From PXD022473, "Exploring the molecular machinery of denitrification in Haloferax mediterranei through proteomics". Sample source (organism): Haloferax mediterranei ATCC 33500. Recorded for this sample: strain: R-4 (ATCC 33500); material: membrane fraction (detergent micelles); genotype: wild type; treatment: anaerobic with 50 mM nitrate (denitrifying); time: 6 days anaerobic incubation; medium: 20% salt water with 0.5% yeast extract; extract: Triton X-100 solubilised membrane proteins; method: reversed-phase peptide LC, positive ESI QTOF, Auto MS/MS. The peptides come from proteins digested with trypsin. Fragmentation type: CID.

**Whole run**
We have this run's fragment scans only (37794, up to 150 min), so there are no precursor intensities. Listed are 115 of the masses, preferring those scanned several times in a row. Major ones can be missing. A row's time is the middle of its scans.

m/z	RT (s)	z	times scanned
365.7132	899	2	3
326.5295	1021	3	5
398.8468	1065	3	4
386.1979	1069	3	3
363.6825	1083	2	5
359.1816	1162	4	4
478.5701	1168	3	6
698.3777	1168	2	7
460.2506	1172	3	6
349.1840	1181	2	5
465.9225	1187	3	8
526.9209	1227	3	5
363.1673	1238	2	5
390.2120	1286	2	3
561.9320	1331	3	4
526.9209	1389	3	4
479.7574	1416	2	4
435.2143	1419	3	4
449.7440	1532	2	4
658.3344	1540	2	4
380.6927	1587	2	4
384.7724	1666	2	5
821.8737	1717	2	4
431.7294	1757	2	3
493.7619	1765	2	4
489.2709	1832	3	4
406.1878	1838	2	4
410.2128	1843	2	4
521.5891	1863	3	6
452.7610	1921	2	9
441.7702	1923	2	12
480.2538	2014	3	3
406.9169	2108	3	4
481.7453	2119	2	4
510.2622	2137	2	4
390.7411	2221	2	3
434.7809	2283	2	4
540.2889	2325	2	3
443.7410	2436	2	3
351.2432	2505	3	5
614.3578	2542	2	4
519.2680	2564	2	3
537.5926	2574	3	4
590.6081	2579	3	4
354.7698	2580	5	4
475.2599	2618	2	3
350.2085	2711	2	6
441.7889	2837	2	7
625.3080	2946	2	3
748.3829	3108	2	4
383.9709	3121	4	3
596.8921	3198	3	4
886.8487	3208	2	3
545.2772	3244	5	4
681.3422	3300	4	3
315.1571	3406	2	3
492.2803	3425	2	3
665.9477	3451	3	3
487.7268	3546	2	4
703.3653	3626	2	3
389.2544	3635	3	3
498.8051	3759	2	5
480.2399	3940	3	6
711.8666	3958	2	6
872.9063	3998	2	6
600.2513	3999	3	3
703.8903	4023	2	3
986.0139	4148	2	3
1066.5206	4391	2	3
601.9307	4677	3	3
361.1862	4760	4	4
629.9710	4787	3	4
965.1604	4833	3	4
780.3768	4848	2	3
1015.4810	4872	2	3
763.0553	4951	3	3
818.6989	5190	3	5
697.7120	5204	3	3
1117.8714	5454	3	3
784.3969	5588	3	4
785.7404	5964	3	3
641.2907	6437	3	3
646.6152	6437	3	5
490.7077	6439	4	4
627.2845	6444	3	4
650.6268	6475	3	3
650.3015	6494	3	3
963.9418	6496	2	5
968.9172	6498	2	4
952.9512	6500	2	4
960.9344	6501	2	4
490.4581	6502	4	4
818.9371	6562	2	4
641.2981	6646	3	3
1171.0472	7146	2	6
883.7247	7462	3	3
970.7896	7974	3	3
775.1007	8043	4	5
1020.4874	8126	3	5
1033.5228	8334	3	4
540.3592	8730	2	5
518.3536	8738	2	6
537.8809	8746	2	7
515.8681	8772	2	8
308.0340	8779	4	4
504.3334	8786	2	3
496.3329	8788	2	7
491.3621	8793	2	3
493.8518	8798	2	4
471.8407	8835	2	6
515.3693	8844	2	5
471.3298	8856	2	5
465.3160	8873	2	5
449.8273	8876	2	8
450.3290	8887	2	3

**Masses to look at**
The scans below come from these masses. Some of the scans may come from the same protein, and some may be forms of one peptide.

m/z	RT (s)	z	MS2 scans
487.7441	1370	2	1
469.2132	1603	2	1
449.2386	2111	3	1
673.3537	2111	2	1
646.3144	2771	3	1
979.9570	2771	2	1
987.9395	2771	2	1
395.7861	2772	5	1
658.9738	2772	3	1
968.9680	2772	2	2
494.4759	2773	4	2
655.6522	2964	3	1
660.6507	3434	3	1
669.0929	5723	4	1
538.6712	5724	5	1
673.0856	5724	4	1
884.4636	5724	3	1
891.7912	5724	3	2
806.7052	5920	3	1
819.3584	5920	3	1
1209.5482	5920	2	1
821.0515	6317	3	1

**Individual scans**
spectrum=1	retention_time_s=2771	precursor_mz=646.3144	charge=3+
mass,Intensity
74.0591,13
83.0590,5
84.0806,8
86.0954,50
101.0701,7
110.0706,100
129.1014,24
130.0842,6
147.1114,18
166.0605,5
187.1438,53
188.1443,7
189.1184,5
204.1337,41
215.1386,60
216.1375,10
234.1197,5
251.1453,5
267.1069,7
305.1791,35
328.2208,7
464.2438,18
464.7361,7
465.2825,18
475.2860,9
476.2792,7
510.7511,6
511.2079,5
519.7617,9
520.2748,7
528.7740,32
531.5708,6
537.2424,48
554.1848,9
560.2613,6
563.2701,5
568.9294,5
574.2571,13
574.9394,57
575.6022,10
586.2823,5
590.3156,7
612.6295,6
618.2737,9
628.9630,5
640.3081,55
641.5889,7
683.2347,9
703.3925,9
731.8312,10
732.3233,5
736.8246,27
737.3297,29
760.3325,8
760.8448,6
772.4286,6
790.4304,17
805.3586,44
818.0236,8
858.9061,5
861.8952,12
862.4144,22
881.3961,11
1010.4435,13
Candidate: TLIHGEDDEHSLDGITGK
Assignment confidence: 99%
Source protein: Extracellular solute-binding protein (rbsB-2, I3R826)
Annotation:
y1++ 74.06
Imm-K-NH3 84.08
Imm-L/I 86.10
Imm-H 110.07
y1-H2O 129.10
y1-NH3 130.08
y1 147.11
a2 187.14
y2 204.13
b2 215.14
internal-EH 267.11
y3 305.18
b3 328.22
y9++ 464.24
b4 465.28
y5 475.29
y10-H2O++ 519.76
y10++ 528.77
y15+++ 537.24
b10++ 574.26
y11++ 586.28
y6 590.32
y17+++ 612.63
p-H2O+++ 640.31
y7 703.39
b13++ 731.83
y14++ 736.82
y14++ iso1 737.33
b14++ 760.33
y8-H2O 772.43
y8 790.43
y15++ 805.36
y16++ 861.90
b8 881.40
b9 1010.44

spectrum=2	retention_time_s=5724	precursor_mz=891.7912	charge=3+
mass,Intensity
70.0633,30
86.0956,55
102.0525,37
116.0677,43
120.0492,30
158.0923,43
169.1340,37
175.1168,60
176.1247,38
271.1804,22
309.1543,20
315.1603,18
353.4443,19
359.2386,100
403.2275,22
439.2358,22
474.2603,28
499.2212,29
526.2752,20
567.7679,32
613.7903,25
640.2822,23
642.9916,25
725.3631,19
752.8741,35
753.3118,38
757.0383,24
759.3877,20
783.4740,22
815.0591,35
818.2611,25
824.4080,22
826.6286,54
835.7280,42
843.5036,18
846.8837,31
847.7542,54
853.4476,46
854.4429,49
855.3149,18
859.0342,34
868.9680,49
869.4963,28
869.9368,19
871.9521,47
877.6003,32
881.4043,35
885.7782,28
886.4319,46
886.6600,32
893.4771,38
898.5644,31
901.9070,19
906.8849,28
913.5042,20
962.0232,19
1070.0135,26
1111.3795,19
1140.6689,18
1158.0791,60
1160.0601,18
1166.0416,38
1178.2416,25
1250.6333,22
Candidate: no reliable match

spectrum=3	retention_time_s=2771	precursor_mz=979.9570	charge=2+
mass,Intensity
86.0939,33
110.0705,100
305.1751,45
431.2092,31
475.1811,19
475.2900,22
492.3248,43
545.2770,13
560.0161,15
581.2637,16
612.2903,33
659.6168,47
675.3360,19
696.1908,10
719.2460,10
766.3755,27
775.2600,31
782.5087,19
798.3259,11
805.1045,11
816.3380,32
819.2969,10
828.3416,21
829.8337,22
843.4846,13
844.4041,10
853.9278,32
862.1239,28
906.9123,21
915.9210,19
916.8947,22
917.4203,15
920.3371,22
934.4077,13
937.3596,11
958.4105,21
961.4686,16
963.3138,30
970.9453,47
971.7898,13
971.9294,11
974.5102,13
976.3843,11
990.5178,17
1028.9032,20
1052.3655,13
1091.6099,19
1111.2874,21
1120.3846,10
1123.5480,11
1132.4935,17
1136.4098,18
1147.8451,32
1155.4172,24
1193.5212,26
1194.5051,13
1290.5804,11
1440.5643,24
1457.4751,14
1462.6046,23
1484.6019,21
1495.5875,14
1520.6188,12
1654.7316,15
Candidate: TLIHGEDDEHSLDGITGK with a sodium ion in place of a proton (+21.982 Da) (unlocalised)
Assignment confidence: 35%
Lower-ranked matches: other (confidence 65%)
Source protein: Extracellular solute-binding protein (rbsB-2, I3R826), if the peptide is right
Annotation:
Imm-L/I 86.09
Imm-H 110.07
y3 305.18
y5 475.29
y6 612.29
b7 766.38
y15++ 816.34
b17++ 906.91
p-H2O++ 970.95
y11 1193.52
y12-H2O 1290.58
b13 1484.60
b15 1654.73

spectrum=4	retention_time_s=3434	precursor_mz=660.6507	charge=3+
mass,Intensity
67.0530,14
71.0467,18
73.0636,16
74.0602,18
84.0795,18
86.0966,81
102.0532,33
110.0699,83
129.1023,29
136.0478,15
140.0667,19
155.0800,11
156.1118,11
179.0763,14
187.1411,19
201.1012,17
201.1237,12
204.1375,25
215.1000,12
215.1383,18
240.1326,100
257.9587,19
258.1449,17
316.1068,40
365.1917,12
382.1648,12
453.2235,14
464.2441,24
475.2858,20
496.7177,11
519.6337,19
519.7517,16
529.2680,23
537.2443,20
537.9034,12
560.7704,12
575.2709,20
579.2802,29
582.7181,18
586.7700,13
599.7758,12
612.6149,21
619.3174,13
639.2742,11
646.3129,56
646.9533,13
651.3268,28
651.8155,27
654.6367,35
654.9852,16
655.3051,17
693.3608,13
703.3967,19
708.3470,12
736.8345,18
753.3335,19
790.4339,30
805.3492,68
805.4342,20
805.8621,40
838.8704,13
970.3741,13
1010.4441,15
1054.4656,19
Relative to scan 1, the neutral mass is about 43.01 Da heavier. The peaks in common include that scan's y2, y5, y7, y8, y9++, y14++, y15++ and y15+++. Moved by the same mass, divided by the ion's charge: that scan's b2 to 258.14, b13++ to 753.33.
Candidate: [Carbamyl]-TLIHGEDDEHSLDGITGK
Assignment confidence: 85%
Lower-ranked matches: other (confidence 15%)
Source protein: Extracellular solute-binding protein (rbsB-2, I3R826)
Annotation:
y1++ 74.06
Imm-K-NH3 84.08
Imm-L/I 86.10
Imm-H 110.07
y1-H2O 129.10
y4-NH3++ 201.12
y2 204.14
internal-IT 215.14
b2-H2O 240.13
b2 258.14
y9++ 464.24
y5 475.29
y15+++ 537.24
b11++ 639.27
p-H2O+++ 654.64
p-NH3+++ 654.99
y7 703.40
y14++ 736.83
b13++ 753.33
y8 790.43
y15++ 805.35

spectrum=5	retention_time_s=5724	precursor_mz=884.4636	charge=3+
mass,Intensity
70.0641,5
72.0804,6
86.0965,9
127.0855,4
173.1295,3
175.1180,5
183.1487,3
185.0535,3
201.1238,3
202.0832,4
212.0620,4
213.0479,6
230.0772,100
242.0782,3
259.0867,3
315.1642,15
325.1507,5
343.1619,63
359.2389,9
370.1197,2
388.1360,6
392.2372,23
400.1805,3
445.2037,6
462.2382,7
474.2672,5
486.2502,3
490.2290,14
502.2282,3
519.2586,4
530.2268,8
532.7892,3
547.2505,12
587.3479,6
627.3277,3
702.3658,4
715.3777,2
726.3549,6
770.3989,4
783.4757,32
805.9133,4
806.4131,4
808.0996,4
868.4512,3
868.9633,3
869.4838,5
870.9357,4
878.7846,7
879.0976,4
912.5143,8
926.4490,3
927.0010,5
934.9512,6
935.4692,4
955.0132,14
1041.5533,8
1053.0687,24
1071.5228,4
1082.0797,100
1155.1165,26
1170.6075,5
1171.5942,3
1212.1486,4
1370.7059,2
Candidate: DNLFGPVGDRPITVEEEPVLDAIR
Assignment confidence: 99%
Source protein: Extracellular solute-binding protein (rbsB-2, I3R826)
Annotation:
Imm-P 70.06
Imm-V 72.08
Imm-L/I 86.10
internal-TV-CO 173.13
y1 175.12
internal-TV 201.12
a2 202.08
b2-NH3 213.05
b2 230.08
a3 315.16
b3-H2O 325.15
b3 343.16
y3 359.24
internal-EEE 388.14
y7++ 392.24
a4 462.24
y4 474.27
b4 490.23
a5 519.26
b5-NH3 530.23
b5 547.25
y5 587.35
b7-NH3 726.35
y7 783.48
b15++ 805.91
b15++ iso1 806.41
y22+++ 808.10
p-NH3+++ 878.78
y8 912.51
b17-NH3++ 926.45
b17++ 934.95
y17++ 955.01
y9 1041.55
y19++ 1053.07
b10 1071.52
y21++ 1155.12
y10 1170.61
y12 1370.71

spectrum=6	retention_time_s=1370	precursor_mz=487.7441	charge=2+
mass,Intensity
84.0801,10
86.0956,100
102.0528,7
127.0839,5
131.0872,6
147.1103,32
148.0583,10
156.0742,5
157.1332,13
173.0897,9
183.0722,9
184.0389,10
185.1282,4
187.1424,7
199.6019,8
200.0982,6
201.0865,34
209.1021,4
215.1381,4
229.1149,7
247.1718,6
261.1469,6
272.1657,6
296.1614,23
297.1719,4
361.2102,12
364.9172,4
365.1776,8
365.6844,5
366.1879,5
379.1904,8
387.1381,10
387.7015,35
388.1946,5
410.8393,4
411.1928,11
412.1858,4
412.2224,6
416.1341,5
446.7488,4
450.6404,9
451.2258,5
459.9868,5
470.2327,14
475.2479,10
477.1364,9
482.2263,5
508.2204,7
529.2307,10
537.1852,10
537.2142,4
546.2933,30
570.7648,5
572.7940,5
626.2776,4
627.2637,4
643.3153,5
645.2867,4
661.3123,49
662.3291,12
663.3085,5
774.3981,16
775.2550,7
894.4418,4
Candidate: EALDANDVK
Assignment confidence: 99%
Source protein: Extracellular solute-binding protein (rbsB-2, I3R826)
Annotation:
Imm-K-NH3 84.08
Imm-L/I 86.10
y1 147.11
internal-AL-CO 157.13
a2 173.09
internal-AL 185.13
b2 201.09
b3-H2O 296.16
y3 361.21
y7-NH3++ 379.19
y7++ 387.70
b4-H2O 411.19
y4 475.25
b5-H2O 482.23
y5 546.29
y6 661.31
y7 774.40

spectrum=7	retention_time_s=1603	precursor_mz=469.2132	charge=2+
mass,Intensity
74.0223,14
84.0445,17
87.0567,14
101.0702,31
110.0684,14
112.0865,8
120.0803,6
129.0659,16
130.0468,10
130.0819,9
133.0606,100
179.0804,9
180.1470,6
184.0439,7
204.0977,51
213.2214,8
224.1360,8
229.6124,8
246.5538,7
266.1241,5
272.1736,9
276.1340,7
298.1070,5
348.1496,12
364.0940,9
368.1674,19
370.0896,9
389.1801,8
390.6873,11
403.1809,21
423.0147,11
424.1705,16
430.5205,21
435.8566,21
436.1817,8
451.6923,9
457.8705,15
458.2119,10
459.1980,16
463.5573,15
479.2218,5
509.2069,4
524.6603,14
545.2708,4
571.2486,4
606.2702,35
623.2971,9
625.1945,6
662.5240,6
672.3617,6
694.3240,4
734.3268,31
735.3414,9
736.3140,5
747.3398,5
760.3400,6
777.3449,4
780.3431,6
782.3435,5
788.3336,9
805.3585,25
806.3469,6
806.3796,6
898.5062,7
Candidate: HGYTFQAN
Assignment confidence: 85%
Lower-ranked matches: other (confidence 15%)
Source protein: Extracellular solute-binding protein (rbsB-2, I3R826)
Annotation:
Imm-Q-NH3 84.04
Imm-N 87.06
Imm-Q 101.07
Imm-H 110.07
Imm-F 120.08
y1 133.06
y2 204.10
b7++ 403.18
b4 459.20
y4 479.22
b5 606.27
b6 734.33
y7-H2O 782.34
b7-NH3 788.33
b7 805.36

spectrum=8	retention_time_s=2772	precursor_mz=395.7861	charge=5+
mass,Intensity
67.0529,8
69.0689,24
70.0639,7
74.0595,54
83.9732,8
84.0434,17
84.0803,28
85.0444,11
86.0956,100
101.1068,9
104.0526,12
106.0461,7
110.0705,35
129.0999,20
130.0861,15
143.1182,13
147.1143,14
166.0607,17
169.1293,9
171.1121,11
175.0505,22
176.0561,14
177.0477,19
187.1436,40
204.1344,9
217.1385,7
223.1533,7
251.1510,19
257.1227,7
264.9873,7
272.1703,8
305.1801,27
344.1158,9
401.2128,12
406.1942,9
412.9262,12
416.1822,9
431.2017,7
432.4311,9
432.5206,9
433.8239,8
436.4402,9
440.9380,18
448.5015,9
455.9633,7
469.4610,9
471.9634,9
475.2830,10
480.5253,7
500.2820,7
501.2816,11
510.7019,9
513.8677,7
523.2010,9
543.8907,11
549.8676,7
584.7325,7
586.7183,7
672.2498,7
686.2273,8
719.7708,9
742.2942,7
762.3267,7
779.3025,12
Candidate: TLIHGEDDEHSLDGITGK with a potassium ion in place of a proton (+37.956 Da); the site is not settled
Assignment confidence: 25%
Lower-ranked matches: other (confidence 75%)
Source protein: Extracellular solute-binding protein (rbsB-2, I3R826), if the peptide is right
Annotation:
y1++ 74.06
Imm-E-H2O 84.04
Imm-K-NH3 84.08
Imm-L/I 86.10
Imm-K 101.11
Imm-H 110.07
y1-H2O 129.10
y1-NH3 130.09
y1 147.11
a2 187.14
y2 204.13
y3 305.18
y5 475.28
b14++ 779.30

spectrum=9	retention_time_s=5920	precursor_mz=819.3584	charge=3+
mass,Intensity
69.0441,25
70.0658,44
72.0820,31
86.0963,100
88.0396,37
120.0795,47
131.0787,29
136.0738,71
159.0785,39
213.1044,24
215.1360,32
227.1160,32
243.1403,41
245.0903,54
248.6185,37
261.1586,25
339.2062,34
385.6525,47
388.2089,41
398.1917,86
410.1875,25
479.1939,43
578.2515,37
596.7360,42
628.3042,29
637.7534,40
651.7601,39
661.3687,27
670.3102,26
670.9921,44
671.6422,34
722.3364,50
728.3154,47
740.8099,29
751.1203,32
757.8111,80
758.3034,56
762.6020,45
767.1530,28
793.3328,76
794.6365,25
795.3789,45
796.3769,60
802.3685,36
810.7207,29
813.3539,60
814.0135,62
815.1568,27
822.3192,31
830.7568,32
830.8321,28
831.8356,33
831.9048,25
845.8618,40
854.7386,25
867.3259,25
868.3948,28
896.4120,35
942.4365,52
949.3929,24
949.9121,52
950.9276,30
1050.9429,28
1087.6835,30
Candidate: GTDGDLYGQPLFPDFPTMQYR and a potassium ion in place of a proton (+37.956 Da), position not fixed by the fragments
Assignment confidence: 35%
Lower-ranked matches: other (confidence 65%)
Source protein: Extracellular solute-binding protein (rbsB-2, I3R826), if the peptide is right
Annotation:
Imm-P 70.07
Imm-L/I 86.10
Imm-D 88.04
Imm-F 120.08
a2 131.08
Imm-Y 136.07
b2 159.08
y6++ 398.19
y9++ 596.74
y6 795.38
p-H2O+++ 813.35
y7 942.44

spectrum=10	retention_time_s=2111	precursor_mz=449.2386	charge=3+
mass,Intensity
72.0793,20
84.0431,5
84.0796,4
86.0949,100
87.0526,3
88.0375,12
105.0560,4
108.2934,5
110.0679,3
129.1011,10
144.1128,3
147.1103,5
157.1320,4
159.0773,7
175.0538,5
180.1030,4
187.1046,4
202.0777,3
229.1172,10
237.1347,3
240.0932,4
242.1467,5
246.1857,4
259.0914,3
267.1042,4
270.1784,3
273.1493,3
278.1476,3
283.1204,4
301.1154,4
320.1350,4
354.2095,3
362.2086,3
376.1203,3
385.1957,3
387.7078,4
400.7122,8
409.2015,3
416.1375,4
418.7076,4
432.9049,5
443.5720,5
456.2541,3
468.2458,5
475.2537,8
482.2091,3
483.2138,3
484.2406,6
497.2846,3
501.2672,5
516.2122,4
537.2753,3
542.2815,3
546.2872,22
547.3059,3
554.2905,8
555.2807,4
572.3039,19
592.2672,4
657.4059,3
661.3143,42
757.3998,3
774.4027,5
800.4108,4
Candidate: [Carbamyl]-VTKEALDANDVK
Assignment confidence: 45%
Lower-ranked matches: VTK[Carbamyl]EALDANDVK (confidence 40%)
Source protein: Extracellular solute-binding protein (rbsB-2, I3R826)
Annotation under the best match:
Imm-V 72.08
Imm-E-H2O 84.04
Imm-K-NH3 84.08
Imm-L/I 86.09
y1-H2O 129.10
y1 147.11
internal-LD 229.12
y2 246.19
b5-NH3++ 278.15
internal-DAN 301.12
b3-H2O 354.21
y7++ 387.71
b7++ 400.71
y4 475.25
b4-NH3 484.24
b4 501.27
y5 546.29
b5-H2O 554.29
b5-NH3 555.28
b5 572.30
y6 661.31
y7 774.40
b7 800.41

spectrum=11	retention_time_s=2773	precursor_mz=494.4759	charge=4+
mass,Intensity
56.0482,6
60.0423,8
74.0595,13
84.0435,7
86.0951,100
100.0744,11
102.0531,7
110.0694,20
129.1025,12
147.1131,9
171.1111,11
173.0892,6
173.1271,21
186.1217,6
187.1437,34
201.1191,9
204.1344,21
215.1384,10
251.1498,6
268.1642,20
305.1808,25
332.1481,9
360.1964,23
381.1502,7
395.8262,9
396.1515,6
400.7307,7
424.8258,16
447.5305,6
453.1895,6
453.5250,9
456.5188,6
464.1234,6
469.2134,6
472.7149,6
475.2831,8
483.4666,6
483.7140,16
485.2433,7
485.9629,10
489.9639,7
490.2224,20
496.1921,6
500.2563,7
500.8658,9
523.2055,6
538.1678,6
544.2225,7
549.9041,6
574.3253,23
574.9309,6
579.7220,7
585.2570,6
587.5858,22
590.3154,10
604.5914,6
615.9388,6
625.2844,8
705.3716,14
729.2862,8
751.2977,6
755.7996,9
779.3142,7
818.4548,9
Relative to scan 1, this peptide measures about 37.95 Da heavier. Recurring here: that scan's b2, y1, y1++, y2, y3, y5 and y6. Shifted by that mass, divided by the ion's charge: scan 1's b14++ to 779.31, y14++ to 755.80, y17+++ to 625.28.
Candidate: TLIHGEDDEHSLDGITGK with a calcium ion in place of two protons (+37.947 Da) (unlocalised)
Assignment confidence: 90%
Source protein: Extracellular solute-binding protein (rbsB-2, I3R826)
Annotation:
y1++ 74.06
Imm-E-H2O 84.04
Imm-L/I 86.10
Imm-H 110.07
y1-H2O 129.10
y1 147.11
internal-GI 171.11
y2-H2O 186.12
a2 187.14
y2 204.13
b2 215.14
internal-IH 251.15
y3 305.18
b10+++ 395.83
b11+++ 424.83
y17++++ 469.21
y5 475.28
p-H2O++++ 489.96
p-NH3++++ 490.22
b13+++ 500.87
y16+++ 587.59
y6 590.32
y17+++ 625.28
y14++ 755.80
b14++ 779.31

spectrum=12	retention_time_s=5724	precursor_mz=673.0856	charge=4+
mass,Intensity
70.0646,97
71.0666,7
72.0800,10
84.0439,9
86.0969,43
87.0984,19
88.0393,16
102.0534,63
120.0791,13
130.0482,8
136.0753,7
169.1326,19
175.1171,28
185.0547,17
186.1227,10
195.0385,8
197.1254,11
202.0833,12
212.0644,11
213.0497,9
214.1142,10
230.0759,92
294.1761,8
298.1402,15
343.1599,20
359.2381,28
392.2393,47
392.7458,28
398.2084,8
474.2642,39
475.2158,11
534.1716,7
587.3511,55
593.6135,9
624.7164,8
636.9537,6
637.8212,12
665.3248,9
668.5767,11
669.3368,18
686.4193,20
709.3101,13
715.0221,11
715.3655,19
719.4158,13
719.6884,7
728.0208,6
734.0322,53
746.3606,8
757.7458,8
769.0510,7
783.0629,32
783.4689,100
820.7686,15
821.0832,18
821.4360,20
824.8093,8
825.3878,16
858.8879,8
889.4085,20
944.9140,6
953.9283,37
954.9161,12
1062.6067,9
Candidate: DNLFGPVGDRPITVEEEPVLDAIR and a calcium ion in place of two protons (+37.947 Da), position not fixed by the fragments
Assignment confidence: 40%
Lower-ranked matches: other (confidence 60%)
Source protein: Extracellular solute-binding protein (rbsB-2, I3R826), if the peptide is right
Annotation:
Imm-P 70.06
Imm-P iso1 71.07
Imm-V 72.08
Imm-E-H2O 84.04
Imm-L/I 86.10
a1 88.04
Imm-E 102.05
Imm-F 120.08
y1 175.12
a2 202.08
b2-H2O 212.06
b2-NH3 213.05
b2 230.08
y5++ 294.18
b3 343.16
y3 359.24
y7++ 392.24
y4 474.26
y5 587.35
p-H2O++++ 668.58
y6 686.42
y19+++ 715.02
y20+++ 734.03
y21+++ 783.06
y7 783.47
y22+++ 820.77
b16++ 889.41
b17-H2O++ 944.91
b17++ 953.93

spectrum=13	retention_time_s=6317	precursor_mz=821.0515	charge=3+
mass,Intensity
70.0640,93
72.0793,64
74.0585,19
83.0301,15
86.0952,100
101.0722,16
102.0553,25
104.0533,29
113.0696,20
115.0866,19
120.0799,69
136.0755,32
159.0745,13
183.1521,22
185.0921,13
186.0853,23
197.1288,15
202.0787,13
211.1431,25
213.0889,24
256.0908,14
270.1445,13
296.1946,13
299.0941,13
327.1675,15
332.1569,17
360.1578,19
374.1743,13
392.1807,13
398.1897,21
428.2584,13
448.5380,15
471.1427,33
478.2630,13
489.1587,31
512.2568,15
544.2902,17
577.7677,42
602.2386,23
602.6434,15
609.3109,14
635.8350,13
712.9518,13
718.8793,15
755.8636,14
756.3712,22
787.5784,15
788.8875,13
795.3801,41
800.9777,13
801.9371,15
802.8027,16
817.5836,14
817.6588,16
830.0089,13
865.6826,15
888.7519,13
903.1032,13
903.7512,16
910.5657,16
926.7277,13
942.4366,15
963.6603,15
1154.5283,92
Candidate: [Carbamyl]-GTDGDLYGQPLFPDFPTMQYR
Assignment confidence: 35%
Lower-ranked matches: other (confidence 65%)
Source protein: Extracellular solute-binding protein (rbsB-2, I3R826), if the peptide is right
Annotation:
Imm-P 70.06
Imm-T 74.06
Imm-L/I 86.10
Imm-Q 101.07
Imm-M 104.05
Imm-F 120.08
Imm-Y 136.08
internal-GQ 186.09
b2 202.08
internal-PL 211.14
b3-H2O 299.09
internal-DLY 392.18
y6++ 398.19
b5-H2O 471.14
b5 489.16
y9++ 577.77
b6 602.24
y12++ 756.37
y6 795.38
y7 942.44
y9 1154.53

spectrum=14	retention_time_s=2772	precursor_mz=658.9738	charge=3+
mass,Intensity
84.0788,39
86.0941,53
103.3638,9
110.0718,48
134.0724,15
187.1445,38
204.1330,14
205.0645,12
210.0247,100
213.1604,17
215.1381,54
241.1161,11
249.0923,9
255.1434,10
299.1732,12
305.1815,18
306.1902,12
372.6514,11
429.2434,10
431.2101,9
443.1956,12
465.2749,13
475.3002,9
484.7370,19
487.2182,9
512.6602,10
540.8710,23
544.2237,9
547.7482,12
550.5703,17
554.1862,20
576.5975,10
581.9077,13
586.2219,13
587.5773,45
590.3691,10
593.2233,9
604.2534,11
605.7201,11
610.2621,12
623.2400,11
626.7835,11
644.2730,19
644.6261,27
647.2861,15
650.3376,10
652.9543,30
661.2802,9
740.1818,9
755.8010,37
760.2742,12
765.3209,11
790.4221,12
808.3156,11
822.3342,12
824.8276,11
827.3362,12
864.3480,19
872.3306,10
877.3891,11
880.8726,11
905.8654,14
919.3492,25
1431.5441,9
Candidate: TLIHGEDDEHSLDGITGK with a potassium ion in place of a proton (+37.956 Da); the site is not settled
Assignment confidence: 40%
Lower-ranked matches: other (confidence 60%)
Source protein: Extracellular solute-binding protein (rbsB-2, I3R826), if the peptide is right
Annotation:
Imm-K-NH3 84.08
Imm-L/I 86.09
Imm-H 110.07
a2 187.14
y2 204.13
b2 215.14
y3 305.18
b4 465.27
b10++ 593.22
p-H2O+++ 652.95
y14++ 755.80
y8 790.42
y16++ 880.87
b17-H2O++ 905.87
b8 919.35

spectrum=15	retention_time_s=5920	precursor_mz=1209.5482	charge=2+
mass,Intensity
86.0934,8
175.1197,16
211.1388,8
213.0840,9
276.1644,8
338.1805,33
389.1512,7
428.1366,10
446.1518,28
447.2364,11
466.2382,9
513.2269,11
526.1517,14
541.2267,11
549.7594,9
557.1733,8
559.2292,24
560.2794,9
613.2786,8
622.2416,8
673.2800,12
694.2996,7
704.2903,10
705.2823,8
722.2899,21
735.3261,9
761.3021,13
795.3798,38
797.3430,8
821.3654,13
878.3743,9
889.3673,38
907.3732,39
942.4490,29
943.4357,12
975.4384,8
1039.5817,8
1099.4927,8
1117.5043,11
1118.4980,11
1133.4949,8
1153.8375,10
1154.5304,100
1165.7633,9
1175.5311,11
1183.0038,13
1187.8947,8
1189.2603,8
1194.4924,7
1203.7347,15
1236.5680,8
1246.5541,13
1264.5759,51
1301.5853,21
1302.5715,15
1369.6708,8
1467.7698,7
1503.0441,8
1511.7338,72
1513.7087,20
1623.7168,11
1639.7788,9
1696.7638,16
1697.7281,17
Candidate: GTDGDLYGQPLFPDFPTMQYR
Assignment confidence: 90%
Source protein: Extracellular solute-binding protein (rbsB-2, I3R826)
Annotation:
Imm-L/I 86.09
y1 175.12
internal-PD 213.08
y2 338.18
b5-H2O 428.14
b5 446.15
y3 466.24
b6-H2O 541.23
b6 559.23
a7 694.30
b7-H2O 704.29
b7 722.29
b8-H2O 761.30
y6 795.38
b9-H2O 889.37
b9 907.37
y7 942.45
b11-H2O 1099.49
b11 1117.50
b11 iso1 1118.50
y9 1154.53
b12-H2O 1246.55
b12 1264.58
y10 1301.59
y12 1511.73
b15 1623.72
y13 1639.78

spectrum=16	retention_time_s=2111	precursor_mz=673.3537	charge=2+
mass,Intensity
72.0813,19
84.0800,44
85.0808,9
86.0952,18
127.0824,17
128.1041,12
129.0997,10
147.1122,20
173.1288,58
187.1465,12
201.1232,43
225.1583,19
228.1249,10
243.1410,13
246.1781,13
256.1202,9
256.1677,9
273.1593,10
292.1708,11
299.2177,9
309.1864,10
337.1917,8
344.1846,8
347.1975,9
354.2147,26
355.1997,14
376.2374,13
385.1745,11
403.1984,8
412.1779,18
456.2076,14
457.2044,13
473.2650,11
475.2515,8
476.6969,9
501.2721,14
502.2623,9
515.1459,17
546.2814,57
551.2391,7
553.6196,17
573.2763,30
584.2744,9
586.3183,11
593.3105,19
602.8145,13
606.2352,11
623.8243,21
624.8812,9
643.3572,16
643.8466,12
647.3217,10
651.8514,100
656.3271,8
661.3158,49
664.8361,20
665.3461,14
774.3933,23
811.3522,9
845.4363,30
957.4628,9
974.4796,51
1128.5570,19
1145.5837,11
Relative to scan 6, the neutral mass is about 371.22 Da heavier. Recurring here: that scan's y1, y4, y5, y6 and y7.
Candidate: VTK[Carbamyl]EALDANDVK
Assignment confidence: 90%
Source protein: Extracellular solute-binding protein (rbsB-2, I3R826)
Annotation:
Imm-V 72.08
Imm-K-NH3 84.08
Imm-L/I 86.10
y1 147.11
a2 173.13
b2 201.12
y2 246.18
y3-NH3 344.18
b3-H2O 354.21
b3-NH3 355.20
y4 475.25
b4 501.27
y5 546.28
y11++ 623.82
y6 661.32
p-NH3++ 664.84
y7 774.39
y8 845.44
y9-NH3 957.46
y9 974.48
y10-NH3 1128.56
y10 1145.58

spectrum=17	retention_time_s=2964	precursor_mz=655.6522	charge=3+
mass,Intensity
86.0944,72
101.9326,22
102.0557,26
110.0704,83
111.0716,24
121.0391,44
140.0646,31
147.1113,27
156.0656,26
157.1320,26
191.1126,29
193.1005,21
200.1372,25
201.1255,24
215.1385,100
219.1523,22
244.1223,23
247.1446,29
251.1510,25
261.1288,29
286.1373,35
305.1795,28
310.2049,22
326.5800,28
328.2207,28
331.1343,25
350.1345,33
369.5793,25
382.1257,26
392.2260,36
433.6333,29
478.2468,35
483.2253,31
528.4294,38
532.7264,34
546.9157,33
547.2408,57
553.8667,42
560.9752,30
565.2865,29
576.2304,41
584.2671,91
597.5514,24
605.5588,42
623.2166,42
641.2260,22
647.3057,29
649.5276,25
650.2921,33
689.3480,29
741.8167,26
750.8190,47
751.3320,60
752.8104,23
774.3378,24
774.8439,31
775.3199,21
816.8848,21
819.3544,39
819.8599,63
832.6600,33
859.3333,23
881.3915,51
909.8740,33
Candidate: TLIHGEDDEHS[Formyl]LDGITGK
Assignment confidence: 35%
Lower-ranked matches: other (confidence 65%)
Source protein: Extracellular solute-binding protein (rbsB-2, I3R826), if the peptide is right
Annotation:
Imm-L/I 86.09
Imm-E 102.06
Imm-H 110.07
y1 147.11
y4-NH3++ 201.13
b2 215.14
internal-LDG 286.14
y3 305.18
b3-H2O 310.20
b3 328.22
y9++ 478.25
y16+++ 584.27
y14-H2O++ 741.82
y14++ 750.82
b14++ 774.34
b14++ iso1 774.84
y15++ 819.35
y15++ iso1 819.86
b8 881.39

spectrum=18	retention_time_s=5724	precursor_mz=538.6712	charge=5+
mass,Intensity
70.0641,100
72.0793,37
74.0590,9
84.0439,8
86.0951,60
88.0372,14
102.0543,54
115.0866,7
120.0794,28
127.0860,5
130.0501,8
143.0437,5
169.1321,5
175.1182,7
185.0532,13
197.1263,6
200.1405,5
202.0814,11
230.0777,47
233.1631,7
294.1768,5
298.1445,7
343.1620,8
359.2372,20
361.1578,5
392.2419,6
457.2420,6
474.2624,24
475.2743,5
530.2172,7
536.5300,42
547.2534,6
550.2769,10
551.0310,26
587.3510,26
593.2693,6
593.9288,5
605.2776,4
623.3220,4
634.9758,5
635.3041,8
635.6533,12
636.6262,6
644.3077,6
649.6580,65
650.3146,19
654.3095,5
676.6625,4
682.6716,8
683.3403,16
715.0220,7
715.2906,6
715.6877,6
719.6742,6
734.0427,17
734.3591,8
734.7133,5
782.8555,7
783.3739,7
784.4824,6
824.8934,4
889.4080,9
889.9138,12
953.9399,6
Relative to scan 5, the neutral mass is about 37.95 Da heavier. The peaks in common include scan 5's b2, b3, b5, y1, y3, y4, y5 and y7++. Shifted by that mass, divided by the ion's charge: that scan's b15++ to 824.89, b17++ to 953.94.
Candidate: DNLFGPVGDRPITVEEEPVLDAIR, carrying a calcium ion in place of two protons (+37.947 Da) at an undetermined site
Assignment confidence: 90%
Source protein: Extracellular solute-binding protein (rbsB-2, I3R826)
Annotation:
Imm-P 70.06
Imm-V 72.08
Imm-T 74.06
Imm-E-H2O 84.04
Imm-L/I 86.10
Imm-E 102.05
Imm-F 120.08
y1 175.12
a2 202.08
b2 230.08
y5++ 294.18
b3 343.16
y3 359.24
y7++ 392.24
y4-NH3 457.24
y4 474.26
b5-NH3 530.22
b5 547.25
y5 587.35
b6 644.31
y17+++ 649.66
y11++ 654.31
y18+++ 682.67
b13-NH3++ 683.34
y19+++ 715.02
y20+++ 734.04
b8-NH3 783.37
b15++ 824.89
b16++ 889.41
b16++ iso1 889.91
b17++ 953.94

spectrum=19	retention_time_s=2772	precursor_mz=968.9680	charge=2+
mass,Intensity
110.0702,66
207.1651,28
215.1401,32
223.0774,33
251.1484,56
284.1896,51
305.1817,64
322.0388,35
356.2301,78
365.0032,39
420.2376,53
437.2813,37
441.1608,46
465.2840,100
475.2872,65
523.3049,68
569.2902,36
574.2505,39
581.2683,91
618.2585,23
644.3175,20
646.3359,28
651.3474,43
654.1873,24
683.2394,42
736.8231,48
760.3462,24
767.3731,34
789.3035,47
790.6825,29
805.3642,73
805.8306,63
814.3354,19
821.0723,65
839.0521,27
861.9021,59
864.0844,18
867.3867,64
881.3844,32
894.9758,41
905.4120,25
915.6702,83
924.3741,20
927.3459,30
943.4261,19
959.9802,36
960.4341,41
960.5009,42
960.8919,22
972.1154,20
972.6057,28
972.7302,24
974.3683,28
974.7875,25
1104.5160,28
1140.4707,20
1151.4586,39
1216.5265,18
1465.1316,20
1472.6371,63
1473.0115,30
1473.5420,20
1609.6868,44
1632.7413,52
Same neutral mass as scan 1, at another charge and at about the same time. Shared peaks include scan 1's b8, b10++, b14++, y3, y5, y14++, y15++ and y16++.
Candidate: TLIHGEDDEHSLDGITGK
Assignment confidence: 99%
Source protein: Extracellular solute-binding protein (rbsB-2, I3R826)
Annotation:
Imm-H 110.07
b2 215.14
y3 305.18
b4 465.28
y5 475.29
b10++ 574.25
b6 651.35
y14++ 736.82
b14++ 760.35
y15++ 805.36
y16++ 861.90
b16++ 867.39
b8 881.38
p-NH3++ 960.43
b11-H2O 1216.53
y14 1472.64
y15 1609.69
b15 1632.74

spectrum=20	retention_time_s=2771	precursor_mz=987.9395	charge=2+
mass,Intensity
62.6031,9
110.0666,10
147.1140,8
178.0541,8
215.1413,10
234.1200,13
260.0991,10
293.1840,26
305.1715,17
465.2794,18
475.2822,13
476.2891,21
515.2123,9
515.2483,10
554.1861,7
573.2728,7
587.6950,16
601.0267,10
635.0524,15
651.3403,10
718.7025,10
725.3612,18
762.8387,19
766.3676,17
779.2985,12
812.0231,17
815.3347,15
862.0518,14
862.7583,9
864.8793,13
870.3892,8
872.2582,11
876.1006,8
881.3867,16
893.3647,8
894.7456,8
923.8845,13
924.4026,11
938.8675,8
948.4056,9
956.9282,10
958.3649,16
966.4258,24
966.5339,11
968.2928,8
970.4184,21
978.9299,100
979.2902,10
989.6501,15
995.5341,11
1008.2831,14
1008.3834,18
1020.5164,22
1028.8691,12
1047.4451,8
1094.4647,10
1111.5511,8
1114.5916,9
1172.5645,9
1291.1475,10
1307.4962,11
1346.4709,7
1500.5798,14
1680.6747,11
Candidate: TLIHGEDDEHSLDGITGK and a calcium ion in place of two protons (+37.947 Da), position not fixed by the fragments
Assignment confidence: 40%
Lower-ranked matches: other (confidence 60%)
Source protein: Extracellular solute-binding protein (rbsB-2, I3R826), if the peptide is right
Annotation:
y1 147.11
b2 215.14
b4 465.28
y5 475.28
b6 651.34
b7 766.37
b14++ 779.30
y15-H2O++ 815.33
b8 881.39
y9-NH3 948.41
p-H2O++ 978.93
y10 1094.46
y12-NH3 1307.50
b13 1500.58

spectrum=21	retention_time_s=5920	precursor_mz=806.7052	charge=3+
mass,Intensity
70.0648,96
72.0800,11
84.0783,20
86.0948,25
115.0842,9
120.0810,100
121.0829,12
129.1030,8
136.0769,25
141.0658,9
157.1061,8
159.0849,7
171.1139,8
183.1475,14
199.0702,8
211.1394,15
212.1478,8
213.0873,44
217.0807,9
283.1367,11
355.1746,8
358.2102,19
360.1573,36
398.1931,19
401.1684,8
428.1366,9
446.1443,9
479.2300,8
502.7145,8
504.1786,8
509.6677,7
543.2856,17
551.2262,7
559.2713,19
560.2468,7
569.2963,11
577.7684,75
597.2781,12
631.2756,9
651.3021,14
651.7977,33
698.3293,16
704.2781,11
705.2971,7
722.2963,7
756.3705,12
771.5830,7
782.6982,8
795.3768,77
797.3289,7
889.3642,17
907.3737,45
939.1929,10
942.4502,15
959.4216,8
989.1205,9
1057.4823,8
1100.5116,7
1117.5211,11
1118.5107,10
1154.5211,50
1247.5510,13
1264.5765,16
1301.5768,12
The same neutral mass as scan 15, in a different charge state and at about the same time. Recurring here: scan 15's b7, b9, b11, b12, y6, y7, y9 and y10.
Candidate: GTDGDLYGQPLFPDFPTMQYR
Assignment confidence: 99%
Source protein: Extracellular solute-binding protein (rbsB-2, I3R826)
Annotation:
Imm-P 70.06
Imm-L/I 86.09
Imm-F 120.08
Imm-F iso1 121.08
Imm-Y 136.08
b2-H2O 141.07
y1-H2O 157.11
internal-TD-H2O 199.07
internal-PD 213.09
internal-TD 217.08
internal-GQP 283.14
internal-PLF 358.21
y6++ 398.19
internal-DGDL 401.17
b5-H2O 428.14
b5 446.14
y9++ 577.77
y4 597.28
y10++ 651.30
y5 698.33
b7-H2O 704.28
b7 722.30
y12++ 756.37
y6 795.38
b9-H2O 889.36
b9 907.37
y7 942.45
y8 1057.48
b11 1117.52
y9 1154.52
b12-NH3 1247.55
b12 1264.58
y10 1301.58

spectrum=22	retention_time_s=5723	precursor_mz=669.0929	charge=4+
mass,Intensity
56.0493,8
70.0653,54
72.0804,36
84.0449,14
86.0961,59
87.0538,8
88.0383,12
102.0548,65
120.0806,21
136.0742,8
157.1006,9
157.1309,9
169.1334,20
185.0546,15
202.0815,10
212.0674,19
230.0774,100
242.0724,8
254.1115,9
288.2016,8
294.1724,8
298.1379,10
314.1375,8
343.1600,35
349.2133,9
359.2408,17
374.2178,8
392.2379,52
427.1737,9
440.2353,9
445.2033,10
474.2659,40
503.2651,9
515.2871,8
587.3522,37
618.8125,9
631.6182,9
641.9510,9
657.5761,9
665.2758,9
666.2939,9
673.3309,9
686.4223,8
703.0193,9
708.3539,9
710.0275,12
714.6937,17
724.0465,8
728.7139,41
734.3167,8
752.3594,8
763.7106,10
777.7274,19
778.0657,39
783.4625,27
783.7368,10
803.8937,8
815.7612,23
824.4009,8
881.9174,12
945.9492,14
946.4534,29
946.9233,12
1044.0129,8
Candidate: DNLFGPVGDRPITVEEEPVLDAIR + a sodium ion in place of a proton (+21.982 Da) (site open)
Assignment confidence: 40%
Lower-ranked matches: other (confidence 60%)
Source protein: Extracellular solute-binding protein (rbsB-2, I3R826), if the peptide is right
Annotation:
Imm-P 70.07
Imm-V 72.08
Imm-E-H2O 84.04
Imm-L/I 86.10
a1 88.04
Imm-E 102.05
Imm-F 120.08
a2 202.08
b2-H2O 212.07
b2 230.08
y2 288.20
b3 343.16
y3 359.24
y7++ 392.24
y4 474.27
y5 587.35
y6 686.42
y20+++ 728.71
y21+++ 777.73
y21+++ iso1 778.07
y7 783.46
b17++ 945.95
b17++ iso1 946.45
b19++ 1044.01

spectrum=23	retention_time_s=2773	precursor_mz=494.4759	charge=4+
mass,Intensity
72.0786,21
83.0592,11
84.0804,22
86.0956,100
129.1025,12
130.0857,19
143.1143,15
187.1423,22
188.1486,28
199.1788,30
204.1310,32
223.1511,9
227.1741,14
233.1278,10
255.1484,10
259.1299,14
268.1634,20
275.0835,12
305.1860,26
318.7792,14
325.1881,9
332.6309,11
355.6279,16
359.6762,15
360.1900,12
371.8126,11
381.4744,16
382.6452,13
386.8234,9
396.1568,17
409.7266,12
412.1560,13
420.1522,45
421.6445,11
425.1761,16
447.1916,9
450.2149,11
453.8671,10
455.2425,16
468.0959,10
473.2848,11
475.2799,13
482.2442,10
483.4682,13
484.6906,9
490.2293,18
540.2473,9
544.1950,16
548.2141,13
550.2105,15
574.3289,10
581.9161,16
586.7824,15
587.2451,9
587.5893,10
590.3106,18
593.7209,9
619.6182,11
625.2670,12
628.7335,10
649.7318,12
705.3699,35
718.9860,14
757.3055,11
Candidate: TLIHGEDDEHSLDGITGK + a calcium ion in place of two protons (+37.947 Da) (site open)
Assignment confidence: 40%
Lower-ranked matches: other (confidence 60%)
Source protein: Extracellular solute-binding protein (rbsB-2, I3R826), if the peptide is right
Annotation:
Imm-K-NH3 84.08
Imm-L/I 86.10
y1-H2O 129.10
y1-NH3 130.09
a2 187.14
y2 204.13
y3 305.19
y9-H2O++ 455.24
y5 475.28
y16+++ 587.59
y6 590.31
y17+++ 625.27

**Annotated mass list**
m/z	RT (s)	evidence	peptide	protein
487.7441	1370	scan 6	EALDANDVK	rbsB-2
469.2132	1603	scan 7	HGYTFQAN	rbsB-2
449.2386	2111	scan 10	[Carbamyl]-VTKEALDANDVK (site uncertain)	rbsB-2
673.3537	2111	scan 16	VTK[Carbamyl]EALDANDVK	rbsB-2
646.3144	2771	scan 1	TLIHGEDDEHSLDGITGK	rbsB-2
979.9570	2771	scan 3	TLIHGEDDEHSLDGITGK and a sodium ion in place of a proton (+21.982 Da), position not fixed by the fragments (only a guess)	rbsB-2, if the peptide is right
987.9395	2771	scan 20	TLIHGEDDEHSLDGITGK with a calcium ion in place of two protons (+37.947 Da); the site is not settled (only a guess)	rbsB-2, if the peptide is right
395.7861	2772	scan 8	TLIHGEDDEHSLDGITGK, carrying a potassium ion in place of a proton (+37.956 Da) at an undetermined site (only a guess)	rbsB-2, if the peptide is right
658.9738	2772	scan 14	TLIHGEDDEHSLDGITGK, carrying a potassium ion in place of a proton (+37.956 Da) at an undetermined site (only a guess)	rbsB-2, if the peptide is right
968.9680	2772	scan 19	TLIHGEDDEHSLDGITGK	rbsB-2
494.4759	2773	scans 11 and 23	TLIHGEDDEHSLDGITGK + a calcium ion in place of two protons (+37.947 Da) (site open)	rbsB-2
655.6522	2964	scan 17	TLIHGEDDEHS[Formyl]LDGITGK (only a guess)	rbsB-2, if the peptide is right
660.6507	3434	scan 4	[Carbamyl]-TLIHGEDDEHSLDGITGK	rbsB-2
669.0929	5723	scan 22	DNLFGPVGDRPITVEEEPVLDAIR with a sodium ion in place of a proton (+21.982 Da) (unlocalised) (only a guess)	rbsB-2, if the peptide is right
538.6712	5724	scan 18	DNLFGPVGDRPITVEEEPVLDAIR with a calcium ion in place of two protons (+37.947 Da) (unlocalised)	rbsB-2
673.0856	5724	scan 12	DNLFGPVGDRPITVEEEPVLDAIR + a calcium ion in place of two protons (+37.947 Da) (site open) (only a guess)	rbsB-2, if the peptide is right
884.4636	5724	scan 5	DNLFGPVGDRPITVEEEPVLDAIR	rbsB-2
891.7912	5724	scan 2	unknown	-
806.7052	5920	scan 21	GTDGDLYGQPLFPDFPTMQYR	rbsB-2
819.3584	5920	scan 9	GTDGDLYGQPLFPDFPTMQYR + a potassium ion in place of a proton (+37.956 Da) (site open) (only a guess)	rbsB-2, if the peptide is right
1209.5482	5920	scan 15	GTDGDLYGQPLFPDFPTMQYR	rbsB-2
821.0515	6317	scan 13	[Carbamyl]-GTDGDLYGQPLFPDFPTMQYR (only a guess)	rbsB-2, if the peptide is right

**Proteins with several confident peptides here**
- Scans 1, 4, 5, 6, 7, 10, 11, 15, 16, 18, 19 and 21: 6 peptides of Extracellular solute-binding protein (rbsB-2, I3R826). These scans cover residues 171-191, 221-240, 266-289 and 293-310 of its 511 residues. Scans 3, 8, 9, 12, 13, 14, 17, 20, 22 and 23 may belong here too.